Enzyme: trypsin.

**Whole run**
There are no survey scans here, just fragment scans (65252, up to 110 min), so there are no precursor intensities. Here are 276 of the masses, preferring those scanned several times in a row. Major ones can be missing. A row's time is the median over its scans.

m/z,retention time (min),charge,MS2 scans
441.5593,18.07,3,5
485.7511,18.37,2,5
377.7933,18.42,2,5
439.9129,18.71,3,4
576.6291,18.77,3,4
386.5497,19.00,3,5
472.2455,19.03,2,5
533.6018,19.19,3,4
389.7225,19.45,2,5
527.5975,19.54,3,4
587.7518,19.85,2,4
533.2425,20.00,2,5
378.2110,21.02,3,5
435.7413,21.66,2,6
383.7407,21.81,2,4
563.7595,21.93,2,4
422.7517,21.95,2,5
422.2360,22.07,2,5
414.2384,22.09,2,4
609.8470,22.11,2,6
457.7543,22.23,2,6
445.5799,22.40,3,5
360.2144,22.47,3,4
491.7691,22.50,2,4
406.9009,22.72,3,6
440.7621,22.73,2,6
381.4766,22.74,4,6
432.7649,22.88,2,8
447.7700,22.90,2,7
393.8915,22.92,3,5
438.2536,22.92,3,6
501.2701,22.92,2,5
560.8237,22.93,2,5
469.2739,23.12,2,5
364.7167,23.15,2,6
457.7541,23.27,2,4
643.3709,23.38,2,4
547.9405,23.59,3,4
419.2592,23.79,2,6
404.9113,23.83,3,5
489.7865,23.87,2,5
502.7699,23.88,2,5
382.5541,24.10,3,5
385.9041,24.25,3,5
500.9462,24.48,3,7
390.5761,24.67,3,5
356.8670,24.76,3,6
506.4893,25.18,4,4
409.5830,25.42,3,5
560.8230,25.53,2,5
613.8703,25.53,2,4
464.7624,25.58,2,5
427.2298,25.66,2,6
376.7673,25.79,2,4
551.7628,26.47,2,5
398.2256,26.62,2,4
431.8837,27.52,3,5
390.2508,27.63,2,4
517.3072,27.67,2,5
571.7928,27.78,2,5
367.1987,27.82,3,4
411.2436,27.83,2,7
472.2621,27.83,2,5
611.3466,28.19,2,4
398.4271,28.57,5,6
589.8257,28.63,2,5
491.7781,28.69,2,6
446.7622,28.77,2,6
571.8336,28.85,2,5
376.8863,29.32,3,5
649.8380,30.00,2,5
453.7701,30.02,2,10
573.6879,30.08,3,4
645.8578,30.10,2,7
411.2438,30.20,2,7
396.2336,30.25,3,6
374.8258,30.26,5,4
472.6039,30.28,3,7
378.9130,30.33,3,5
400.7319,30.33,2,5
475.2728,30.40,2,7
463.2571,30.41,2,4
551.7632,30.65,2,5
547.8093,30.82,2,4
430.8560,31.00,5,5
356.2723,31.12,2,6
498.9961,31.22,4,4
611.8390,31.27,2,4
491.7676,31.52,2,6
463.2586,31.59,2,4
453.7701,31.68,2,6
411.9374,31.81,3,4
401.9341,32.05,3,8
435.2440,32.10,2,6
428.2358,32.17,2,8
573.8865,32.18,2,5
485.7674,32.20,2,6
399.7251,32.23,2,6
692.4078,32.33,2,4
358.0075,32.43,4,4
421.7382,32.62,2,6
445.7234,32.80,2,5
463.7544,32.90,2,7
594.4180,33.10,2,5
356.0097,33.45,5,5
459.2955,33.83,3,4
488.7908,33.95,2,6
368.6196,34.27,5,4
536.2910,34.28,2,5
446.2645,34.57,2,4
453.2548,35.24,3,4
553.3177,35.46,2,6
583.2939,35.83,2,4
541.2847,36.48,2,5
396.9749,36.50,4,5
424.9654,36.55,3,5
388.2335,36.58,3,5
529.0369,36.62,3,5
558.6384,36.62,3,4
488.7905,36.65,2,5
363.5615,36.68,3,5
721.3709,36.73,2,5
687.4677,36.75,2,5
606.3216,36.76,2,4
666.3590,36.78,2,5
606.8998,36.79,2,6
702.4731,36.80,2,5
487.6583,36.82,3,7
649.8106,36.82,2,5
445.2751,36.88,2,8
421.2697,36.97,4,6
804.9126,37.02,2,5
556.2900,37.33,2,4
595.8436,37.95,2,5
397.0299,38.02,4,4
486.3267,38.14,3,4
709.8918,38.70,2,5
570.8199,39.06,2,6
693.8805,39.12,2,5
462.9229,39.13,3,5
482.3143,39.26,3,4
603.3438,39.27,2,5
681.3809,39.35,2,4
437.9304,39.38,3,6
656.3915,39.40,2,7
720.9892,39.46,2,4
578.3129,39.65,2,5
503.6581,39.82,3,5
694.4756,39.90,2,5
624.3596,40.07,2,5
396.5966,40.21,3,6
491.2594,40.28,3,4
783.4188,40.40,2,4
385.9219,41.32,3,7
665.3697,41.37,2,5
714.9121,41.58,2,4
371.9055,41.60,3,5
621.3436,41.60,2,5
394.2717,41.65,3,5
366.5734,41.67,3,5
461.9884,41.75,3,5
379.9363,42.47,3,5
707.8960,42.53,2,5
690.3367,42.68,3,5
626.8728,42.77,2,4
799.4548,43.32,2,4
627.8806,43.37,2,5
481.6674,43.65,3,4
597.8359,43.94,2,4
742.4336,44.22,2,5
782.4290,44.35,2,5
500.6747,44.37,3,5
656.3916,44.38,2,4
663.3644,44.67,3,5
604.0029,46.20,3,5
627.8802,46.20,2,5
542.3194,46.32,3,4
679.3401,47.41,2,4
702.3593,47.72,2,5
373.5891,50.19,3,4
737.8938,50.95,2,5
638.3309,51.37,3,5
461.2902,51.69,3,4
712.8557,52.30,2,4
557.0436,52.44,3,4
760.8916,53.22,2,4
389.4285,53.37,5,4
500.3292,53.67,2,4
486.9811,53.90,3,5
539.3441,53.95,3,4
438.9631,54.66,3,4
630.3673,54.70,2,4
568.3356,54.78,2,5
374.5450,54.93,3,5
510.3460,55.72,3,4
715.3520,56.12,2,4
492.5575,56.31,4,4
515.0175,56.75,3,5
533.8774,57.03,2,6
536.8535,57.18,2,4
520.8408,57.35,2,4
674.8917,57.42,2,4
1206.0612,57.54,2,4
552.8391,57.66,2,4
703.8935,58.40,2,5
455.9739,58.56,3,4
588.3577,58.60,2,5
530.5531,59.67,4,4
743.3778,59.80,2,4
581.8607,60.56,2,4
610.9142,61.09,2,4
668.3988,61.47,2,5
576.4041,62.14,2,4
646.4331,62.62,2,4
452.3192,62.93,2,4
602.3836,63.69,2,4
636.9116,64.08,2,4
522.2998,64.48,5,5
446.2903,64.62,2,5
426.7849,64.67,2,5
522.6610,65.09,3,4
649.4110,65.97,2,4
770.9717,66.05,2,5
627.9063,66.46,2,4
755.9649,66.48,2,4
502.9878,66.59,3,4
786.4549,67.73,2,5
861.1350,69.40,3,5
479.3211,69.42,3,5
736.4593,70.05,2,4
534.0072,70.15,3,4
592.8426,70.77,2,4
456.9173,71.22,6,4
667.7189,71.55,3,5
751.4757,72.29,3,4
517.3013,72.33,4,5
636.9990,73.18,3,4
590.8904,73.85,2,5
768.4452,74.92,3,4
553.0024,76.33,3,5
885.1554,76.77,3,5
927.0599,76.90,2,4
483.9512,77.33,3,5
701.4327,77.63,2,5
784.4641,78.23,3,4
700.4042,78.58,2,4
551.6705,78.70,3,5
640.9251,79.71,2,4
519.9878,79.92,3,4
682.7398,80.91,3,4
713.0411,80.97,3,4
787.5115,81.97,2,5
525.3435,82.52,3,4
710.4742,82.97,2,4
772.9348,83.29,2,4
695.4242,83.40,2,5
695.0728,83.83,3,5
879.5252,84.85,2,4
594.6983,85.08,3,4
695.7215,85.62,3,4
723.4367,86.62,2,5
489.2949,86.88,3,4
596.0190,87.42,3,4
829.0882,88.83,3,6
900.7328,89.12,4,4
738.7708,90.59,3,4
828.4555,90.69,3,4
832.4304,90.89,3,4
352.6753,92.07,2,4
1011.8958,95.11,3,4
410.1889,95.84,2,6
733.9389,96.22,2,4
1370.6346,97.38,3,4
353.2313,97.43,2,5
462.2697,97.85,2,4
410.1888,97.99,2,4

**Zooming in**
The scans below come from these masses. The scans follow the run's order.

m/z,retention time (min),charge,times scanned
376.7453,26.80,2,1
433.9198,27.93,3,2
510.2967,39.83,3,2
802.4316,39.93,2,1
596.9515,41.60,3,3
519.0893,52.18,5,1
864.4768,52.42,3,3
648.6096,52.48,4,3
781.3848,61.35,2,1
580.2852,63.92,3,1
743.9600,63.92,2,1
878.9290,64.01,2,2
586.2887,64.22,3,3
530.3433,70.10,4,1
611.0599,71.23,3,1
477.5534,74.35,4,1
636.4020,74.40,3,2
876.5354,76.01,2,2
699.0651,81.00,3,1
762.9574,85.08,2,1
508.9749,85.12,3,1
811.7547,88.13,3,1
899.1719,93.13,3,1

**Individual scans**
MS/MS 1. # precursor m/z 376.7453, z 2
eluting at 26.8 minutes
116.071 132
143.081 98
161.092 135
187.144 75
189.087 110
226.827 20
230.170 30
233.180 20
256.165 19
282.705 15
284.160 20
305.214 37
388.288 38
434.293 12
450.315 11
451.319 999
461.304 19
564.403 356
Sequence: unknown

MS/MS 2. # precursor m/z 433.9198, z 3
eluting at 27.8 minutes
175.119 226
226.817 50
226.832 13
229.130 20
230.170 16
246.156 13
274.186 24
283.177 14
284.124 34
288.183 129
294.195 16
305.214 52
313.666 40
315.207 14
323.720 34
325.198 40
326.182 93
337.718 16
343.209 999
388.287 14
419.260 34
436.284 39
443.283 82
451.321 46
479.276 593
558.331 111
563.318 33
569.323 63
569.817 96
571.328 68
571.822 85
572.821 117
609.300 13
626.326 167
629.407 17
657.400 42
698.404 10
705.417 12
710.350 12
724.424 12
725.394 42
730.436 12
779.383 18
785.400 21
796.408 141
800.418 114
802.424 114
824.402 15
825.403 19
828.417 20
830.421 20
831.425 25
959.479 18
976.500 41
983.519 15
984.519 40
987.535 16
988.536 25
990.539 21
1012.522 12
Sequence: (tmtpro)-NRVPADPAR, 99%
Identified fragments: 175.119 y(1), 246.156 y(2), 343.209 y(3), 626.326 y(6), 313.666 y(6)^2, 725.394 y(7), 419.260 b(1), 288.183 b(2)^2, 337.718 b(3)^2, 479.276 b(6)^2, 563.318 b(8)^2, 229.130 y(2)-NH3, 325.198 y(3)-H2O, 326.182 y(3)-NH3, 609.300 y(6)-NH3, 558.331 b(2)-NH3, 657.400 b(3)-NH3, 284.124 PAD internal, 305.214 whole tag

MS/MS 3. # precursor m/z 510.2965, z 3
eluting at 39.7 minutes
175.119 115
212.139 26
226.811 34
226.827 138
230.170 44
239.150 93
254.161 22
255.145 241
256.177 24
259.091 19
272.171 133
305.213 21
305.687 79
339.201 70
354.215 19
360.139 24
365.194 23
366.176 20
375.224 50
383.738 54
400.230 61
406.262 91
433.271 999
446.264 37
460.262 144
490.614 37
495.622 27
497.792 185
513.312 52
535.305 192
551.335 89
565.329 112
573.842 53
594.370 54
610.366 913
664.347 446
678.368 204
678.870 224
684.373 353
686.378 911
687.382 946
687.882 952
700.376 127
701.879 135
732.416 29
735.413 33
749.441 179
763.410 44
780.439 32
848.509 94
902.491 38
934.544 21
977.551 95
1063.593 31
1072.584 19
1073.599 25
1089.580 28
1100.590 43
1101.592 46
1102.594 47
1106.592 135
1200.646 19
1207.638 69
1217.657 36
Sequence: (tmtpro)-TEEVRPLQPR, 99%
Identified fragments: 175.119 y(1), 272.171 y(2), 400.230 y(3), 513.312 y(4), 610.366 y(5), 305.687 y(5)^2, 383.738 y(6)^2, 433.271 y(7)^2, 497.792 y(8)^2, 406.262 b(1), 535.305 b(2), 664.347 b(3), 763.410 b(4), 460.262 b(5)^2, 565.329 b(7)^2, 254.161 y(2)-H2O, 255.145 y(2)-NH3, 749.441 y(6)-NH3, 375.224 y(6)-NH3^2, 848.509 y(7)-NH3, 977.551 y(8)-NH3, 1106.592 y(9)-NH3, 902.491 b(5)-NH3, 256.177 VR internal, 259.091 EE internal, 339.201 PLQ internal, 305.213 whole tag

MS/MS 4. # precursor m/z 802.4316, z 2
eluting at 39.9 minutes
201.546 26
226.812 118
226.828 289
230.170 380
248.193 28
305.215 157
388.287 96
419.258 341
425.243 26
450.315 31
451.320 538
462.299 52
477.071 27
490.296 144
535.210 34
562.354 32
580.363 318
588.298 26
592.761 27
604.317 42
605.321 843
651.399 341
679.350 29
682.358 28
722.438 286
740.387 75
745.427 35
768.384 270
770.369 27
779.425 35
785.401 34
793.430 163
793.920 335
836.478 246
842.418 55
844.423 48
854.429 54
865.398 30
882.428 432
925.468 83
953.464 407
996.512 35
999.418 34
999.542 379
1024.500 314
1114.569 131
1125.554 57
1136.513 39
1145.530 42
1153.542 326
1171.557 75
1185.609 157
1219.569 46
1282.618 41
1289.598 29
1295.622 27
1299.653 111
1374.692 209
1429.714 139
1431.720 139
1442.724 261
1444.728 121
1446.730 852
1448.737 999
Sequence: (tmtpro)-NADYNAAEK(tmtpro), 99%
Identified fragments: 451.320 y(1), 580.363 y(2), 651.399 y(3), 722.438 y(4), 836.478 y(5), 999.542 y(6), 1114.569 y(7), 1185.609 y(8), 419.258 b(1), 490.296 b(2), 605.321 b(3), 768.384 b(4), 882.428 b(5), 953.464 b(6), 1024.500 b(7), 1153.542 b(8), 562.354 y(2)-H2O, 588.298 b(3)-NH3, 865.398 b(5)-NH3, 1136.513 b(8)-NH3, 462.299 a(2), 740.387 a(4), 854.429 a(5), 925.468 a(6), 996.512 a(7), 1125.554 a(8), 793.430 parent-H2O^2, 793.920 parent-NH3^2, 305.215 whole tag

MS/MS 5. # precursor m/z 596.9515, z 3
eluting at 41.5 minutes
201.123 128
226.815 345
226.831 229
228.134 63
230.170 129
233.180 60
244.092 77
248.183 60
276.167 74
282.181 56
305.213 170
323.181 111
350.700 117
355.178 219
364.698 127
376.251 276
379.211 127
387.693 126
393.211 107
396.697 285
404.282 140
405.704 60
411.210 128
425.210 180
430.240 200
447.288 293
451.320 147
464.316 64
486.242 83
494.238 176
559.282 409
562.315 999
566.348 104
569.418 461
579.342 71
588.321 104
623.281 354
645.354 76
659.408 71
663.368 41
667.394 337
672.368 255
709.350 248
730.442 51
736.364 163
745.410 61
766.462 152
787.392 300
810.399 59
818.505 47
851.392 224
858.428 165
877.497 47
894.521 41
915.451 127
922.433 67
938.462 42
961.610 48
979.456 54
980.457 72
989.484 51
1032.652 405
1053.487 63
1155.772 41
Sequence: (tmtpro)-AADM(ox)TGADIEAM(ox)TR, 99%
Identified fragments: 276.167 y(2), 494.238 y(4), 623.281 y(5), 736.364 y(6), 851.392 y(7), 922.433 y(8), 979.456 y(9), 376.251 b(1), 447.288 b(2), 562.315 b(3), 709.350 b(4), 810.399 b(5), 938.462 b(7), 1053.487 b(8), 430.240 y(4)-CH4SO, 559.282 y(5)-CH4SO, 672.368 y(6)-CH4SO, 787.392 y(7)-CH4SO, 858.428 y(8)-CH4SO, 915.451 y(9)-CH4SO, 645.354 b(4)-CH4SO, 989.484 b(8)-CH4SO, 244.092 GAD internal, 305.213 whole tag

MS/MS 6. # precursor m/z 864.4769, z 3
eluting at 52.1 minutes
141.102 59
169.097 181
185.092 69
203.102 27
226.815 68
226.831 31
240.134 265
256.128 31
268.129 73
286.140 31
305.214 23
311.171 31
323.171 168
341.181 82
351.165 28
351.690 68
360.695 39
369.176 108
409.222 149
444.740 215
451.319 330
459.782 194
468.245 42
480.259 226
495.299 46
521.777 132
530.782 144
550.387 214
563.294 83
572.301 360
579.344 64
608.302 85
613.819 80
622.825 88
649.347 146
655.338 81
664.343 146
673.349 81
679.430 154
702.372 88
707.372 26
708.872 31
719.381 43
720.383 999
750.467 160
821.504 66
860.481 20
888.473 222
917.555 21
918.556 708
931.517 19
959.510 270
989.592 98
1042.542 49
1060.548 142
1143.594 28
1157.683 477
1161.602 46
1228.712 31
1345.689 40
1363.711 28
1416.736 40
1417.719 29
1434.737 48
Sequence: (tmtpro)-NETAPAATTTTAPAAPAAEVK(tmtpro), 99%
Identified fragments: 451.319 y(1), 550.387 y(2), 679.430 y(3), 750.467 y(4), 821.504 y(5), 918.556 y(6), 459.782 y(6)^2, 989.592 y(7), 495.299 y(7)^2, 1157.683 y(9), 579.344 y(9)^2, 1228.712 y(10), 649.347 b(3), 720.383 b(4), 888.473 b(6), 959.510 b(7), 1060.548 b(8), 1161.602 b(9), 1363.711 b(11), 1434.737 b(12), 702.372 b(4)-H2O, 1042.542 b(8)-H2O, 1143.594 b(9)-H2O, 1345.689 b(11)-H2O, 1416.736 b(12)-H2O, 1417.719 b(12)-NH3, 860.481 a(6), 931.517 a(7), 141.102 AP-CO internal, 169.097 AP internal, 185.092 TT-H2O internal, 203.102 TT internal, 240.134 APA internal, 311.171 APAA internal, 341.181 TAPA internal, 369.176 PAAE internal, 468.245 PAAEV internal, 305.214 whole tag

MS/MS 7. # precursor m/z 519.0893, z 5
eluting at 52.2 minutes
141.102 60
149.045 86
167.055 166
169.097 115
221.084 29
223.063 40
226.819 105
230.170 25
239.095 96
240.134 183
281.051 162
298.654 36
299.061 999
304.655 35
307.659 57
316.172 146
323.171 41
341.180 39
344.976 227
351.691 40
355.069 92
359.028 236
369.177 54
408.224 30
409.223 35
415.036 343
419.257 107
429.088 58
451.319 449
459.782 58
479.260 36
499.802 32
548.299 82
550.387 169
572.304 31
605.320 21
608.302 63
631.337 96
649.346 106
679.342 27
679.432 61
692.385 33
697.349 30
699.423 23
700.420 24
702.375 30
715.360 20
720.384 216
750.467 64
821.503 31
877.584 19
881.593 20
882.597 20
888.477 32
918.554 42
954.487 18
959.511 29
Same neutral mass as scan 6, at another charge and at about the same time. Shared peaks include that scan's b(7), y(1), y(2), y(3), y(4), y(5), y(6) and y(6)^2.
Sequence: (tmtpro)-NETAPAATTTTAPAAPAAEVK(tmtpro), 99%
Identified fragments: 451.319 y(1), 550.387 y(2), 679.432 y(3), 750.467 y(4), 821.503 y(5), 918.554 y(6), 459.782 y(6)^2, 419.257 b(1), 548.299 b(2), 649.346 b(3), 720.384 b(4), 888.477 b(6), 959.511 b(7), 631.337 b(3)-H2O, 702.375 b(4)-H2O, 692.385 a(4), 240.134 APA internal, 341.180 TAPA internal, 369.177 PAAE internal, 408.224 PAAPA internal, 479.260 PAAPAA internal

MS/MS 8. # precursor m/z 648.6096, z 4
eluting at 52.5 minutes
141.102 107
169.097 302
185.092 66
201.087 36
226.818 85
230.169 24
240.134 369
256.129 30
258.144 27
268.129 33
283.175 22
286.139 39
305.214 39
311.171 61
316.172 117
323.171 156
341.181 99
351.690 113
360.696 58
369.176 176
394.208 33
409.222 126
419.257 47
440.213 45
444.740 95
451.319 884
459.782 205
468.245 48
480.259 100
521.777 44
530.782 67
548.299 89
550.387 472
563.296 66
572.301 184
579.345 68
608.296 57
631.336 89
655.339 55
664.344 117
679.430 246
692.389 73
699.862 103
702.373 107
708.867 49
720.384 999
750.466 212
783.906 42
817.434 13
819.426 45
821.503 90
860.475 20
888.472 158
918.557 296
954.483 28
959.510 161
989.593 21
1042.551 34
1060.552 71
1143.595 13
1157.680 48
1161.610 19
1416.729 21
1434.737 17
Same neutral mass as scan 6, in a different charge state and at about the same time. Recurring here: scan 6's y(3), y(4), y(5), y(6), y(6)^2, y(7), y(9) and y(9)^2.
Sequence: (tmtpro)-NETAPAATTTTAPAAPAAEVK(tmtpro), 99%
Identified fragments: 451.319 y(1), 550.387 y(2), 679.430 y(3), 750.466 y(4), 821.503 y(5), 918.557 y(6), 459.782 y(6)^2, 989.593 y(7), 1157.680 y(9), 579.345 y(9)^2, 419.257 b(1), 548.299 b(2), 720.384 b(4), 817.434 b(5), 888.472 b(6), 959.510 b(7), 1060.552 b(8), 1161.610 b(9), 1434.737 b(12), 631.336 b(3)-H2O, 702.373 b(4)-H2O, 1042.551 b(8)-H2O, 1143.595 b(9)-H2O, 1416.729 b(12)-H2O, 692.389 a(4), 860.475 a(6), 141.102 AP-CO internal, 169.097 AP internal, 201.087 AE internal, 240.134 APA internal, 311.171 APAA internal, 341.181 TAPA internal, 369.176 PAAE internal, 468.245 PAAEV internal, 305.214 whole tag

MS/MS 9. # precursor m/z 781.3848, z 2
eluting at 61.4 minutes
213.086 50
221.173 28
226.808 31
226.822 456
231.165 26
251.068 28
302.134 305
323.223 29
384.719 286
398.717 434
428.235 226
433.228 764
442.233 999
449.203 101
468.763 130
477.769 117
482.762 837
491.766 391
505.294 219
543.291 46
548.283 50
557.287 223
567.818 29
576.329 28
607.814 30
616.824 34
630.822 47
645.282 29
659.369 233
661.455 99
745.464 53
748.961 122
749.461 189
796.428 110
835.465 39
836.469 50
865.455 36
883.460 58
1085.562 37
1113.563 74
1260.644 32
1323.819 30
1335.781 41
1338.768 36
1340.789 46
Sequence: (tmtpro)-EAPGHSVMFPDA, 99%
Identified fragments: 302.134 y(3), 449.203 y(4), 505.294 b(2), 659.369 b(4), 796.428 b(5), 883.460 b(6), 442.233 b(6)^2, 491.766 b(7)^2, 1113.563 b(8), 557.287 b(8)^2, 1260.644 b(9), 630.822 b(9)^2, 865.455 b(6)-H2O, 433.228 b(6)-H2O^2, 482.762 b(7)-H2O^2, 548.283 b(8)-H2O^2, 213.086 PD internal

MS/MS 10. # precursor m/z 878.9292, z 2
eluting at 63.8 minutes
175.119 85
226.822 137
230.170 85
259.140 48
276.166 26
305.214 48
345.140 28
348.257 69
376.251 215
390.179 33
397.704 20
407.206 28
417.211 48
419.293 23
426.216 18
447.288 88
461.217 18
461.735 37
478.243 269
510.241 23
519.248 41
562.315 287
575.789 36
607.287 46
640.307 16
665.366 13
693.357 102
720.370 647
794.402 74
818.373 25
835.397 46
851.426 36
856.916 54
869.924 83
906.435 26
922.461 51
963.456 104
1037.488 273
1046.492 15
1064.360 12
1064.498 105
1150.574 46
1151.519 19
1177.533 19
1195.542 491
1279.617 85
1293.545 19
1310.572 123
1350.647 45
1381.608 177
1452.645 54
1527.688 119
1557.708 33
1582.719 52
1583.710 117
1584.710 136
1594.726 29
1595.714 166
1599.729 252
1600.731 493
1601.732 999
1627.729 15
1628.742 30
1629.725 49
Relative to scan 5, the neutral mass is about 31.99 Da lighter. Shared peaks include scan 5's b(1), b(2), b(3) and y(2).
Sequence: (tmtpro)-AADMTGADIEAMTR, 99%
Identified fragments: 175.119 y(1), 276.166 y(2), 407.206 y(3), 478.243 y(4), 607.287 y(5), 720.370 y(6), 835.397 y(7), 906.435 y(8), 963.456 y(9), 1064.498 y(10), 1195.542 y(11), 1310.572 y(12), 1381.608 y(13), 376.251 b(1), 447.288 b(2), 562.315 b(3), 693.357 b(4), 794.402 b(5), 851.426 b(6), 922.461 b(7), 1037.488 b(8), 1150.574 b(9), 1279.617 b(10), 1350.647 b(11), 259.140 y(2)-NH3, 390.179 y(3)-NH3, 461.217 y(4)-NH3, 818.373 y(7)-NH3, 1046.492 y(10)-H2O, 1177.533 y(11)-H2O, 1293.545 y(12)-NH3, 348.257 a(1), 419.293 a(2), 869.924 parent-H2O^2, 345.140 TGAD internal, 305.214 whole tag

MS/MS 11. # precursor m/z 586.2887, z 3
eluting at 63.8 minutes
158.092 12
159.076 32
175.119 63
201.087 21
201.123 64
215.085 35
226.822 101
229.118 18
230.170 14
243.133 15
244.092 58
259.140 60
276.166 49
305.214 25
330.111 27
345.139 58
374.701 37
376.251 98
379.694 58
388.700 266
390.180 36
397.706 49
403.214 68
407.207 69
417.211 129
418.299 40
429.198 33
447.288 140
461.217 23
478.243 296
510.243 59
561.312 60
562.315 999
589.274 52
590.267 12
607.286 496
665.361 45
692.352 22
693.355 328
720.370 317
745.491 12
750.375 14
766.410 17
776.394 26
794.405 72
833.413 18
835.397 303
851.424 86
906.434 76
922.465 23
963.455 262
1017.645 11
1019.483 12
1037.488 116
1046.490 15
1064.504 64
The same neutral mass as scan 10, at another charge and at about the same time. The peaks in common include scan 10's y(3), y(4), y(5), y(6), y(7), y(8), y(9) and y(10).
Sequence: (tmtpro)-AADMTGADIEAMTR, 99%
Identified fragments: 175.119 y(1), 276.166 y(2), 407.207 y(3), 478.243 y(4), 607.286 y(5), 720.370 y(6), 835.397 y(7), 906.434 y(8), 963.455 y(9), 1064.504 y(10), 376.251 b(1), 447.288 b(2), 562.315 b(3), 693.355 b(4), 794.405 b(5), 851.424 b(6), 922.465 b(7), 1037.488 b(8), 158.092 y(1)-NH3, 259.140 y(2)-NH3, 390.180 y(3)-NH3, 461.217 y(4)-NH3, 589.274 y(5)-H2O, 1046.490 y(10)-H2O, 776.394 b(5)-H2O, 833.413 b(6)-H2O, 1019.483 b(8)-H2O, 665.361 a(4), 766.410 a(5), 159.076 TG internal, 201.087 EA internal, 201.123 DI-CO internal, 229.118 DI internal, 243.133 IE internal, 244.092 GAD internal, 345.139 TGAD internal, 429.198 ADIE internal, 305.214 whole tag

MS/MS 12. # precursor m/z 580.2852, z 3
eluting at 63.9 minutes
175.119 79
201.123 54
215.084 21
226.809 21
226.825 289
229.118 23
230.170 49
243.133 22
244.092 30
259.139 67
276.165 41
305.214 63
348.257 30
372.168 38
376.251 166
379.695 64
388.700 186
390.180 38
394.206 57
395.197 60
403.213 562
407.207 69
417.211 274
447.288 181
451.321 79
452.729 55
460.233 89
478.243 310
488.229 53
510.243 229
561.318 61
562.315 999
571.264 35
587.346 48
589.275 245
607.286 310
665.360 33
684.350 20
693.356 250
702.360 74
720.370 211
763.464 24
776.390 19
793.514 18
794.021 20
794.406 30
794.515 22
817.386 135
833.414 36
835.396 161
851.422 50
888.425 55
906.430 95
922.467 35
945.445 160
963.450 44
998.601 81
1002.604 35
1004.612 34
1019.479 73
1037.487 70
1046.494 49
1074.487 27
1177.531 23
Sequence: (tmtpro)-AADMTGAD(-h2o)IEAMTR, 40%; or (tmtpro)-AADMT(-h2o)GADIEAMTR, 30%; or (tmtpro)-AADMTGADIE(-h2o)AMTR, 15%
These differ only in where the modification sits.
Identified fragments (best match): 175.119 y(1), 276.165 y(2), 407.207 y(3), 478.243 y(4), 607.286 y(5), 720.370 y(6), 817.386 y(7), 888.425 y(8), 945.445 y(9), 1046.494 y(10), 1177.531 y(11), 589.275 y(11)^2, 376.251 b(1), 447.288 b(2), 562.315 b(3), 693.356 b(4), 794.406 b(5), 851.422 b(6), 922.467 b(7), 1019.479 b(8), 259.139 y(2)-NH3, 390.180 y(3)-NH3, 460.233 y(4)-H2O, 702.360 y(6)-H2O, 776.390 b(5)-H2O, 833.414 b(6)-H2O, 348.257 a(1), 665.360 a(4), 243.133 IE internal, 305.214 whole tag

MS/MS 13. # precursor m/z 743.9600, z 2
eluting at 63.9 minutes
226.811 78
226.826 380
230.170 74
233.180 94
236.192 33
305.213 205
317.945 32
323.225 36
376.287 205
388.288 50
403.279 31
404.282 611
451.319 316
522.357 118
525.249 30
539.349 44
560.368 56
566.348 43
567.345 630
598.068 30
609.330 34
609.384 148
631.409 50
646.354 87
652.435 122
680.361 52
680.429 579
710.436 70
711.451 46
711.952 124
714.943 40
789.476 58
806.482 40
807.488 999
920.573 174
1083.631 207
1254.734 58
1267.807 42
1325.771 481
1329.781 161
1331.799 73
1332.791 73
Sequence: (tmtpro)-VYLPTSAK(tmtpro), 99%
Identified fragments: 451.319 y(1), 522.357 y(2), 609.384 y(3), 710.436 y(4), 807.488 y(5), 920.573 y(6), 1083.631 y(7), 404.282 b(1), 567.345 b(2), 680.429 b(3), 789.476 y(5)-H2O, 376.287 a(1), 539.349 a(2), 652.435 a(3), 305.213 whole tag

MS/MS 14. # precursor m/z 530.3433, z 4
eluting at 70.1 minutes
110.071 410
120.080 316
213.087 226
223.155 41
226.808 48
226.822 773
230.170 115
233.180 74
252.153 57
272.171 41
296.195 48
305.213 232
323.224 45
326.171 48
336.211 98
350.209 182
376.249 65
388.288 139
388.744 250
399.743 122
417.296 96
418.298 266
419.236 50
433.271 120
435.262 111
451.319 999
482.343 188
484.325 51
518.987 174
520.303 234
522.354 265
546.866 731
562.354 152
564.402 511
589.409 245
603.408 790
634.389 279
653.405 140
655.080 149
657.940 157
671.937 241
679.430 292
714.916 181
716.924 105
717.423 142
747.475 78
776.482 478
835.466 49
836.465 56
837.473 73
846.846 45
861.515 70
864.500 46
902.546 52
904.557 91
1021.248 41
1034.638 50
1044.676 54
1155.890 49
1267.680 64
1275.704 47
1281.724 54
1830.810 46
Sequence: (tmtpro)-ILK(tmtpro)ELHPDIK(tmtpro), 98%
Identified fragments: 451.319 y(1), 564.402 y(2), 679.430 y(3), 776.482 y(4), 388.744 y(4)^2, 418.298 b(1), 482.343 b(3)^2, 546.866 b(4)^2, 603.408 b(5)^2, 671.937 b(6)^2, 518.987 b(8)^3, 213.087 PD internal, 326.171 PDI internal, 562.354 K(tmtpro)E internal, 110.071 imm. H, 305.213 whole tag

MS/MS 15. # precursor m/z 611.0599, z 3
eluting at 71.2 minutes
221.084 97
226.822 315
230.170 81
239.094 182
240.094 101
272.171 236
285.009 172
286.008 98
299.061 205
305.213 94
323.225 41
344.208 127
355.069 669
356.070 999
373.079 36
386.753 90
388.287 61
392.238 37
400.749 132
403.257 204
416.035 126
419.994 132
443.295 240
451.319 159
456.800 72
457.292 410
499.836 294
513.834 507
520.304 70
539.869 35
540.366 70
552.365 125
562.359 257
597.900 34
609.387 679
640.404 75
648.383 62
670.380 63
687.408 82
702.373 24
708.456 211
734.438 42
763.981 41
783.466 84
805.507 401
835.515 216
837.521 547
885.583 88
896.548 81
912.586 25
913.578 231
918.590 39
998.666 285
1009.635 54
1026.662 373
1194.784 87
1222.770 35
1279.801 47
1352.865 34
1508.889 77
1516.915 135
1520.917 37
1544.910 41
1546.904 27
Sequence: (tmtpro)-RPELLLPVGTK(tmtpro), 99%
Identified fragments: 451.319 y(1), 552.365 y(2), 609.387 y(3), 708.456 y(4), 805.507 y(5), 403.257 y(5)^2, 918.590 y(6), 687.408 b(3), 344.208 b(3)^2, 400.749 b(4)^2, 913.578 b(5), 457.292 b(5)^2, 1026.662 b(6), 513.834 b(6)^2, 562.359 b(7)^2, 1222.770 b(8), 1279.801 b(9), 640.404 b(9)^2, 670.380 b(3)-NH3, 783.466 b(4)-NH3, 392.238 b(4)-NH3^2, 896.548 b(5)-NH3, 1009.635 b(6)-NH3, 885.583 a(5), 998.666 a(6), 1194.784 a(8), 305.213 whole tag

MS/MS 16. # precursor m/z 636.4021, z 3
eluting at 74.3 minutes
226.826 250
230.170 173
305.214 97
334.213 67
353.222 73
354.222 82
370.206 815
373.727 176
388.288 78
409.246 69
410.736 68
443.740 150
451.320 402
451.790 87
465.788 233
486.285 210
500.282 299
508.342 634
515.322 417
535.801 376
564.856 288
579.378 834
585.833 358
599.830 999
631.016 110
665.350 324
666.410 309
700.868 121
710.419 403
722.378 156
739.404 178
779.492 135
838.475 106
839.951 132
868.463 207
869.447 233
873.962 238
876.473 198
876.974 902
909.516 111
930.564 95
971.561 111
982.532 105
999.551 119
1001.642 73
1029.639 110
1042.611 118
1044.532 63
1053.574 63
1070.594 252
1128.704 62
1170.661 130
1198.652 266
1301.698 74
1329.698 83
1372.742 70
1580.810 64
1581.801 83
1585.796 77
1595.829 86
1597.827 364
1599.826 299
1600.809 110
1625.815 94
Sequence: (tmtpro)-RAVDALVVLSQK(tmtpro), 99%
Identified fragments: 451.320 y(1), 579.378 y(2), 666.410 y(3), 779.492 y(4), 373.727 b(4)^2, 409.246 b(5)^2, 930.564 b(6), 465.788 b(6)^2, 1029.639 b(7), 515.322 b(7)^2, 1128.704 b(8), 564.856 b(8)^2, 1001.642 a(7), 305.214 whole tag

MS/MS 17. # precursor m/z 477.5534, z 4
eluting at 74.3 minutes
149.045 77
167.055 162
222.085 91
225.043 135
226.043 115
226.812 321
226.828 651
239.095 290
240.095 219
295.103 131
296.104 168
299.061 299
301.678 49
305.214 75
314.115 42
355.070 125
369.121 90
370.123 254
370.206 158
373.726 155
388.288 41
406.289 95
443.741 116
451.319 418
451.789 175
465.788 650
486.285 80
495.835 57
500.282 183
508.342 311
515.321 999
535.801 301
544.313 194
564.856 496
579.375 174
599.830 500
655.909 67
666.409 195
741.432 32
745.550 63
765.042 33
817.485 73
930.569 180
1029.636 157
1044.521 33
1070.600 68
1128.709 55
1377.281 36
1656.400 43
Same neutral mass as scan 16, at another charge and at about the same time. Recurring here: that scan's b(6)^2, b(7), b(7)^2, b(8), b(8)^2, y(1), y(2) and y(3).
Sequence: (tmtpro)-RAVDALVVLSQK(tmtpro), 99%
Identified fragments: 451.319 y(1), 579.375 y(2), 666.409 y(3), 373.726 b(4)^2, 817.485 b(5), 930.569 b(6), 465.788 b(6)^2, 1029.636 b(7), 515.321 b(7)^2, 1128.709 b(8), 564.856 b(8)^2, 655.909 b(10)-H2O^2, 305.214 whole tag

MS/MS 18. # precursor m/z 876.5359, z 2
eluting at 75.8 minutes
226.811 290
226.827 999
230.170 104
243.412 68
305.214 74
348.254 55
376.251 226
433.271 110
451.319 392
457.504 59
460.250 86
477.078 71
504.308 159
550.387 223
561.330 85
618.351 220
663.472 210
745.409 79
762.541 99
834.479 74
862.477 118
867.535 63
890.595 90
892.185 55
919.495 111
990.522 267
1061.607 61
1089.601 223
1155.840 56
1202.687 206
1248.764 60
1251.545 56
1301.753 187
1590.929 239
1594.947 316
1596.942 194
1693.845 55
Sequence: (tmtpro)-AGAGGPFGAVIVK(tmtpro), 99%
Identified fragments: 451.319 y(1), 550.387 y(2), 663.472 y(3), 762.541 y(4), 890.595 y(6), 1248.764 y(10), 376.251 b(1), 433.271 b(2), 504.308 b(3), 561.330 b(4), 618.351 b(5), 862.477 b(7), 919.495 b(8), 1089.601 b(10), 1202.687 b(11), 1301.753 b(12), 348.254 a(1), 834.479 a(7), 1061.607 a(10), 867.535 parent-H2O^2, 305.214 whole tag

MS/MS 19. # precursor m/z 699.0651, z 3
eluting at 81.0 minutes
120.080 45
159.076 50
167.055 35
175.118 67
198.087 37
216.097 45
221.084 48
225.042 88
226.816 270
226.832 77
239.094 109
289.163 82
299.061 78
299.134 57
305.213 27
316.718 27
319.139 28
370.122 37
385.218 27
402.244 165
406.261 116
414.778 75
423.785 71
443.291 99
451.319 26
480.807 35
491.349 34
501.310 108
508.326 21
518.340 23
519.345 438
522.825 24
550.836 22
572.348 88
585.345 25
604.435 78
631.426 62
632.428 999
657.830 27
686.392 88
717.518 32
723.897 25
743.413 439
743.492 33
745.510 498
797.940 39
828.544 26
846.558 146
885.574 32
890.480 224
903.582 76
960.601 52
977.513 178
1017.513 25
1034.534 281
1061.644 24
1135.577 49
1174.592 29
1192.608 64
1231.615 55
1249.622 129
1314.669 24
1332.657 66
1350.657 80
Sequence: (tmtpro)-TLLITGGTGSFGNAVLNR, 99%
Identified fragments: 175.118 y(1), 289.163 y(2), 402.244 y(3), 501.310 y(4), 572.348 y(5), 686.392 y(6), 743.413 y(7), 890.480 y(8), 977.513 y(9), 1034.534 y(10), 1135.577 y(11), 1192.608 y(12), 1249.622 y(13), 406.261 b(1), 519.345 b(2), 632.428 b(3), 745.510 b(4), 846.558 b(5), 903.582 b(6), 960.601 b(7), 1061.644 b(8), 385.218 y(3)-NH3, 1017.513 y(10)-NH3, 1174.592 y(12)-H2O, 1231.615 y(13)-H2O, 1332.657 y(14)-H2O, 828.544 b(5)-H2O, 885.574 b(6)-H2O, 491.349 a(2), 604.435 a(3), 717.518 a(4), 159.076 TG internal, 198.087 TGG-H2O internal, 216.097 TGG internal, 319.139 FGN internal, 120.080 imm. F, 305.213 whole tag

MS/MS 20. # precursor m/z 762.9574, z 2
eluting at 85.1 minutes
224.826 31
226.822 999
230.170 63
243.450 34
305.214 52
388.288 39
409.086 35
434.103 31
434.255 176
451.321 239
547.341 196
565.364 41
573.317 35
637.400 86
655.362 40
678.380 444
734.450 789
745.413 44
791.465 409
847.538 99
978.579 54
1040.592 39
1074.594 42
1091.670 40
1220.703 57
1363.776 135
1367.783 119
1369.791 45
Sequence: (tmtpro)-EIMLPWK(tmtpro), 99%
Identified fragments: 451.321 y(1), 637.400 y(2), 734.450 y(3), 847.538 y(4), 978.579 y(5), 1091.670 y(6), 434.255 b(1), 547.341 b(2), 678.380 b(3), 791.465 b(4), 1074.594 b(6), 305.214 whole tag

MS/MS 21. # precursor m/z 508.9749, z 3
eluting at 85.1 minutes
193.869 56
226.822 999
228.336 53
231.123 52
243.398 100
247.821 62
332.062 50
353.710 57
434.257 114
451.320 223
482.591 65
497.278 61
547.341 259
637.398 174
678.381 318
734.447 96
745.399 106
The same neutral mass as scan 20, at another charge and at about the same time. The peaks in common include that scan's b(1), b(2), b(3), y(1), y(2) and y(3).
Sequence: (tmtpro)-EIMLPWK(tmtpro), 99%
Identified fragments: 451.320 y(1), 637.398 y(2), 734.447 y(3), 434.257 b(1), 547.341 b(2), 678.381 b(3)

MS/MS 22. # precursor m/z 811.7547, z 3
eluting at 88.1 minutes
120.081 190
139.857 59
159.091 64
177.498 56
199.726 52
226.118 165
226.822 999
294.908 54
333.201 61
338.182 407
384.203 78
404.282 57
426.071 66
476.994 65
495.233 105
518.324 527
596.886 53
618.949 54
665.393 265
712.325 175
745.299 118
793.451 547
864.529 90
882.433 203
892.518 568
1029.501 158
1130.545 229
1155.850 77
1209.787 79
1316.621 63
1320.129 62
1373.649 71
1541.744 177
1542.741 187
Sequence: (tmtpro)-VNFQVPAGWTFAVTSADYR, 99%
Identified fragments: 338.182 y(2), 712.325 y(6), 882.433 y(8), 1029.501 y(9), 1130.545 y(10), 1316.621 y(11), 1373.649 y(12), 1541.744 y(14), 404.282 b(1), 518.324 b(2), 665.393 b(3), 793.451 b(4), 892.518 b(5), 864.529 a(5), 226.118 PAG internal, 120.081 imm. F, 159.091 imm. W, 1542.741 y(14) M+1

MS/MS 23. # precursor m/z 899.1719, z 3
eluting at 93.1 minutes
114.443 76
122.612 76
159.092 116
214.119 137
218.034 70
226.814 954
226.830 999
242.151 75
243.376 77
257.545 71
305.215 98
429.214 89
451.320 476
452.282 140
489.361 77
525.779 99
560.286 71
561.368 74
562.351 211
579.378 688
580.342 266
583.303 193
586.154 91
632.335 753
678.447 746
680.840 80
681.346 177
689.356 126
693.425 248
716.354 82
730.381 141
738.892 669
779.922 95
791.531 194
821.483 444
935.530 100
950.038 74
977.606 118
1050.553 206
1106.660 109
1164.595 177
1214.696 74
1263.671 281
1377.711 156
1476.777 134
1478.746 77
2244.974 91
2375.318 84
Sequence: (tmtpro)-FQLQNDNVNVIEWLVQK(tmtpro), 99%
Identified fragments: 451.320 y(1), 579.378 y(2), 678.447 y(3), 791.531 y(4), 977.606 y(5), 1106.660 y(6), 452.282 b(1), 580.342 b(2), 693.425 b(3), 821.483 b(4), 935.530 b(5), 1050.553 b(6), 1164.595 b(7), 1263.671 b(8), 1377.711 b(9), 1476.777 b(10), 561.368 y(2)-H2O, 562.351 y(2)-NH3, 214.119 NV internal, 242.151 QL internal, 429.214 IEW internal, 159.092 imm. W, 305.215 whole tag

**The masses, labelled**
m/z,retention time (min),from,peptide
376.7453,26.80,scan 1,not assigned
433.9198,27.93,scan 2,(tmtpro)-NRVPADPAR
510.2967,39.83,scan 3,(tmtpro)-TEEVRPLQPR
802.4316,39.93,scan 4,(tmtpro)-NADYNAAEK(tmtpro)
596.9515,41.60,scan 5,(tmtpro)-AADM(ox)TGADIEAM(ox)TR
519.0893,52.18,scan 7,(tmtpro)-NETAPAATTTTAPAAPAAEVK(tmtpro)
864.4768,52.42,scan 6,(tmtpro)-NETAPAATTTTAPAAPAAEVK(tmtpro)
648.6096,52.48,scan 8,(tmtpro)-NETAPAATTTTAPAAPAAEVK(tmtpro)
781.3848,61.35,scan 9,(tmtpro)-EAPGHSVMFPDA
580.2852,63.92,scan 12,(tmtpro)-AADMTGAD(-h2o)IEAMTR (site uncertain)
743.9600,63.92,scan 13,(tmtpro)-VYLPTSAK(tmtpro)
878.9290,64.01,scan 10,(tmtpro)-AADMTGADIEAMTR
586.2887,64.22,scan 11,(tmtpro)-AADMTGADIEAMTR
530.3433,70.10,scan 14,(tmtpro)-ILK(tmtpro)ELHPDIK(tmtpro)
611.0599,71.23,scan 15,(tmtpro)-RPELLLPVGTK(tmtpro)
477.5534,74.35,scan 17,(tmtpro)-RAVDALVVLSQK(tmtpro)
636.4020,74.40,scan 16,(tmtpro)-RAVDALVVLSQK(tmtpro)
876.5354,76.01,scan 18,(tmtpro)-AGAGGPFGAVIVK(tmtpro)
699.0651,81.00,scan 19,(tmtpro)-TLLITGGTGSFGNAVLNR
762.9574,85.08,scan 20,(tmtpro)-EIMLPWK(tmtpro)
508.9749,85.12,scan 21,(tmtpro)-EIMLPWK(tmtpro)
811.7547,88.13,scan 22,(tmtpro)-VNFQVPAGWTFAVTSADYR
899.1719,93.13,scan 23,(tmtpro)-FQLQNDNVNVIEWLVQK(tmtpro)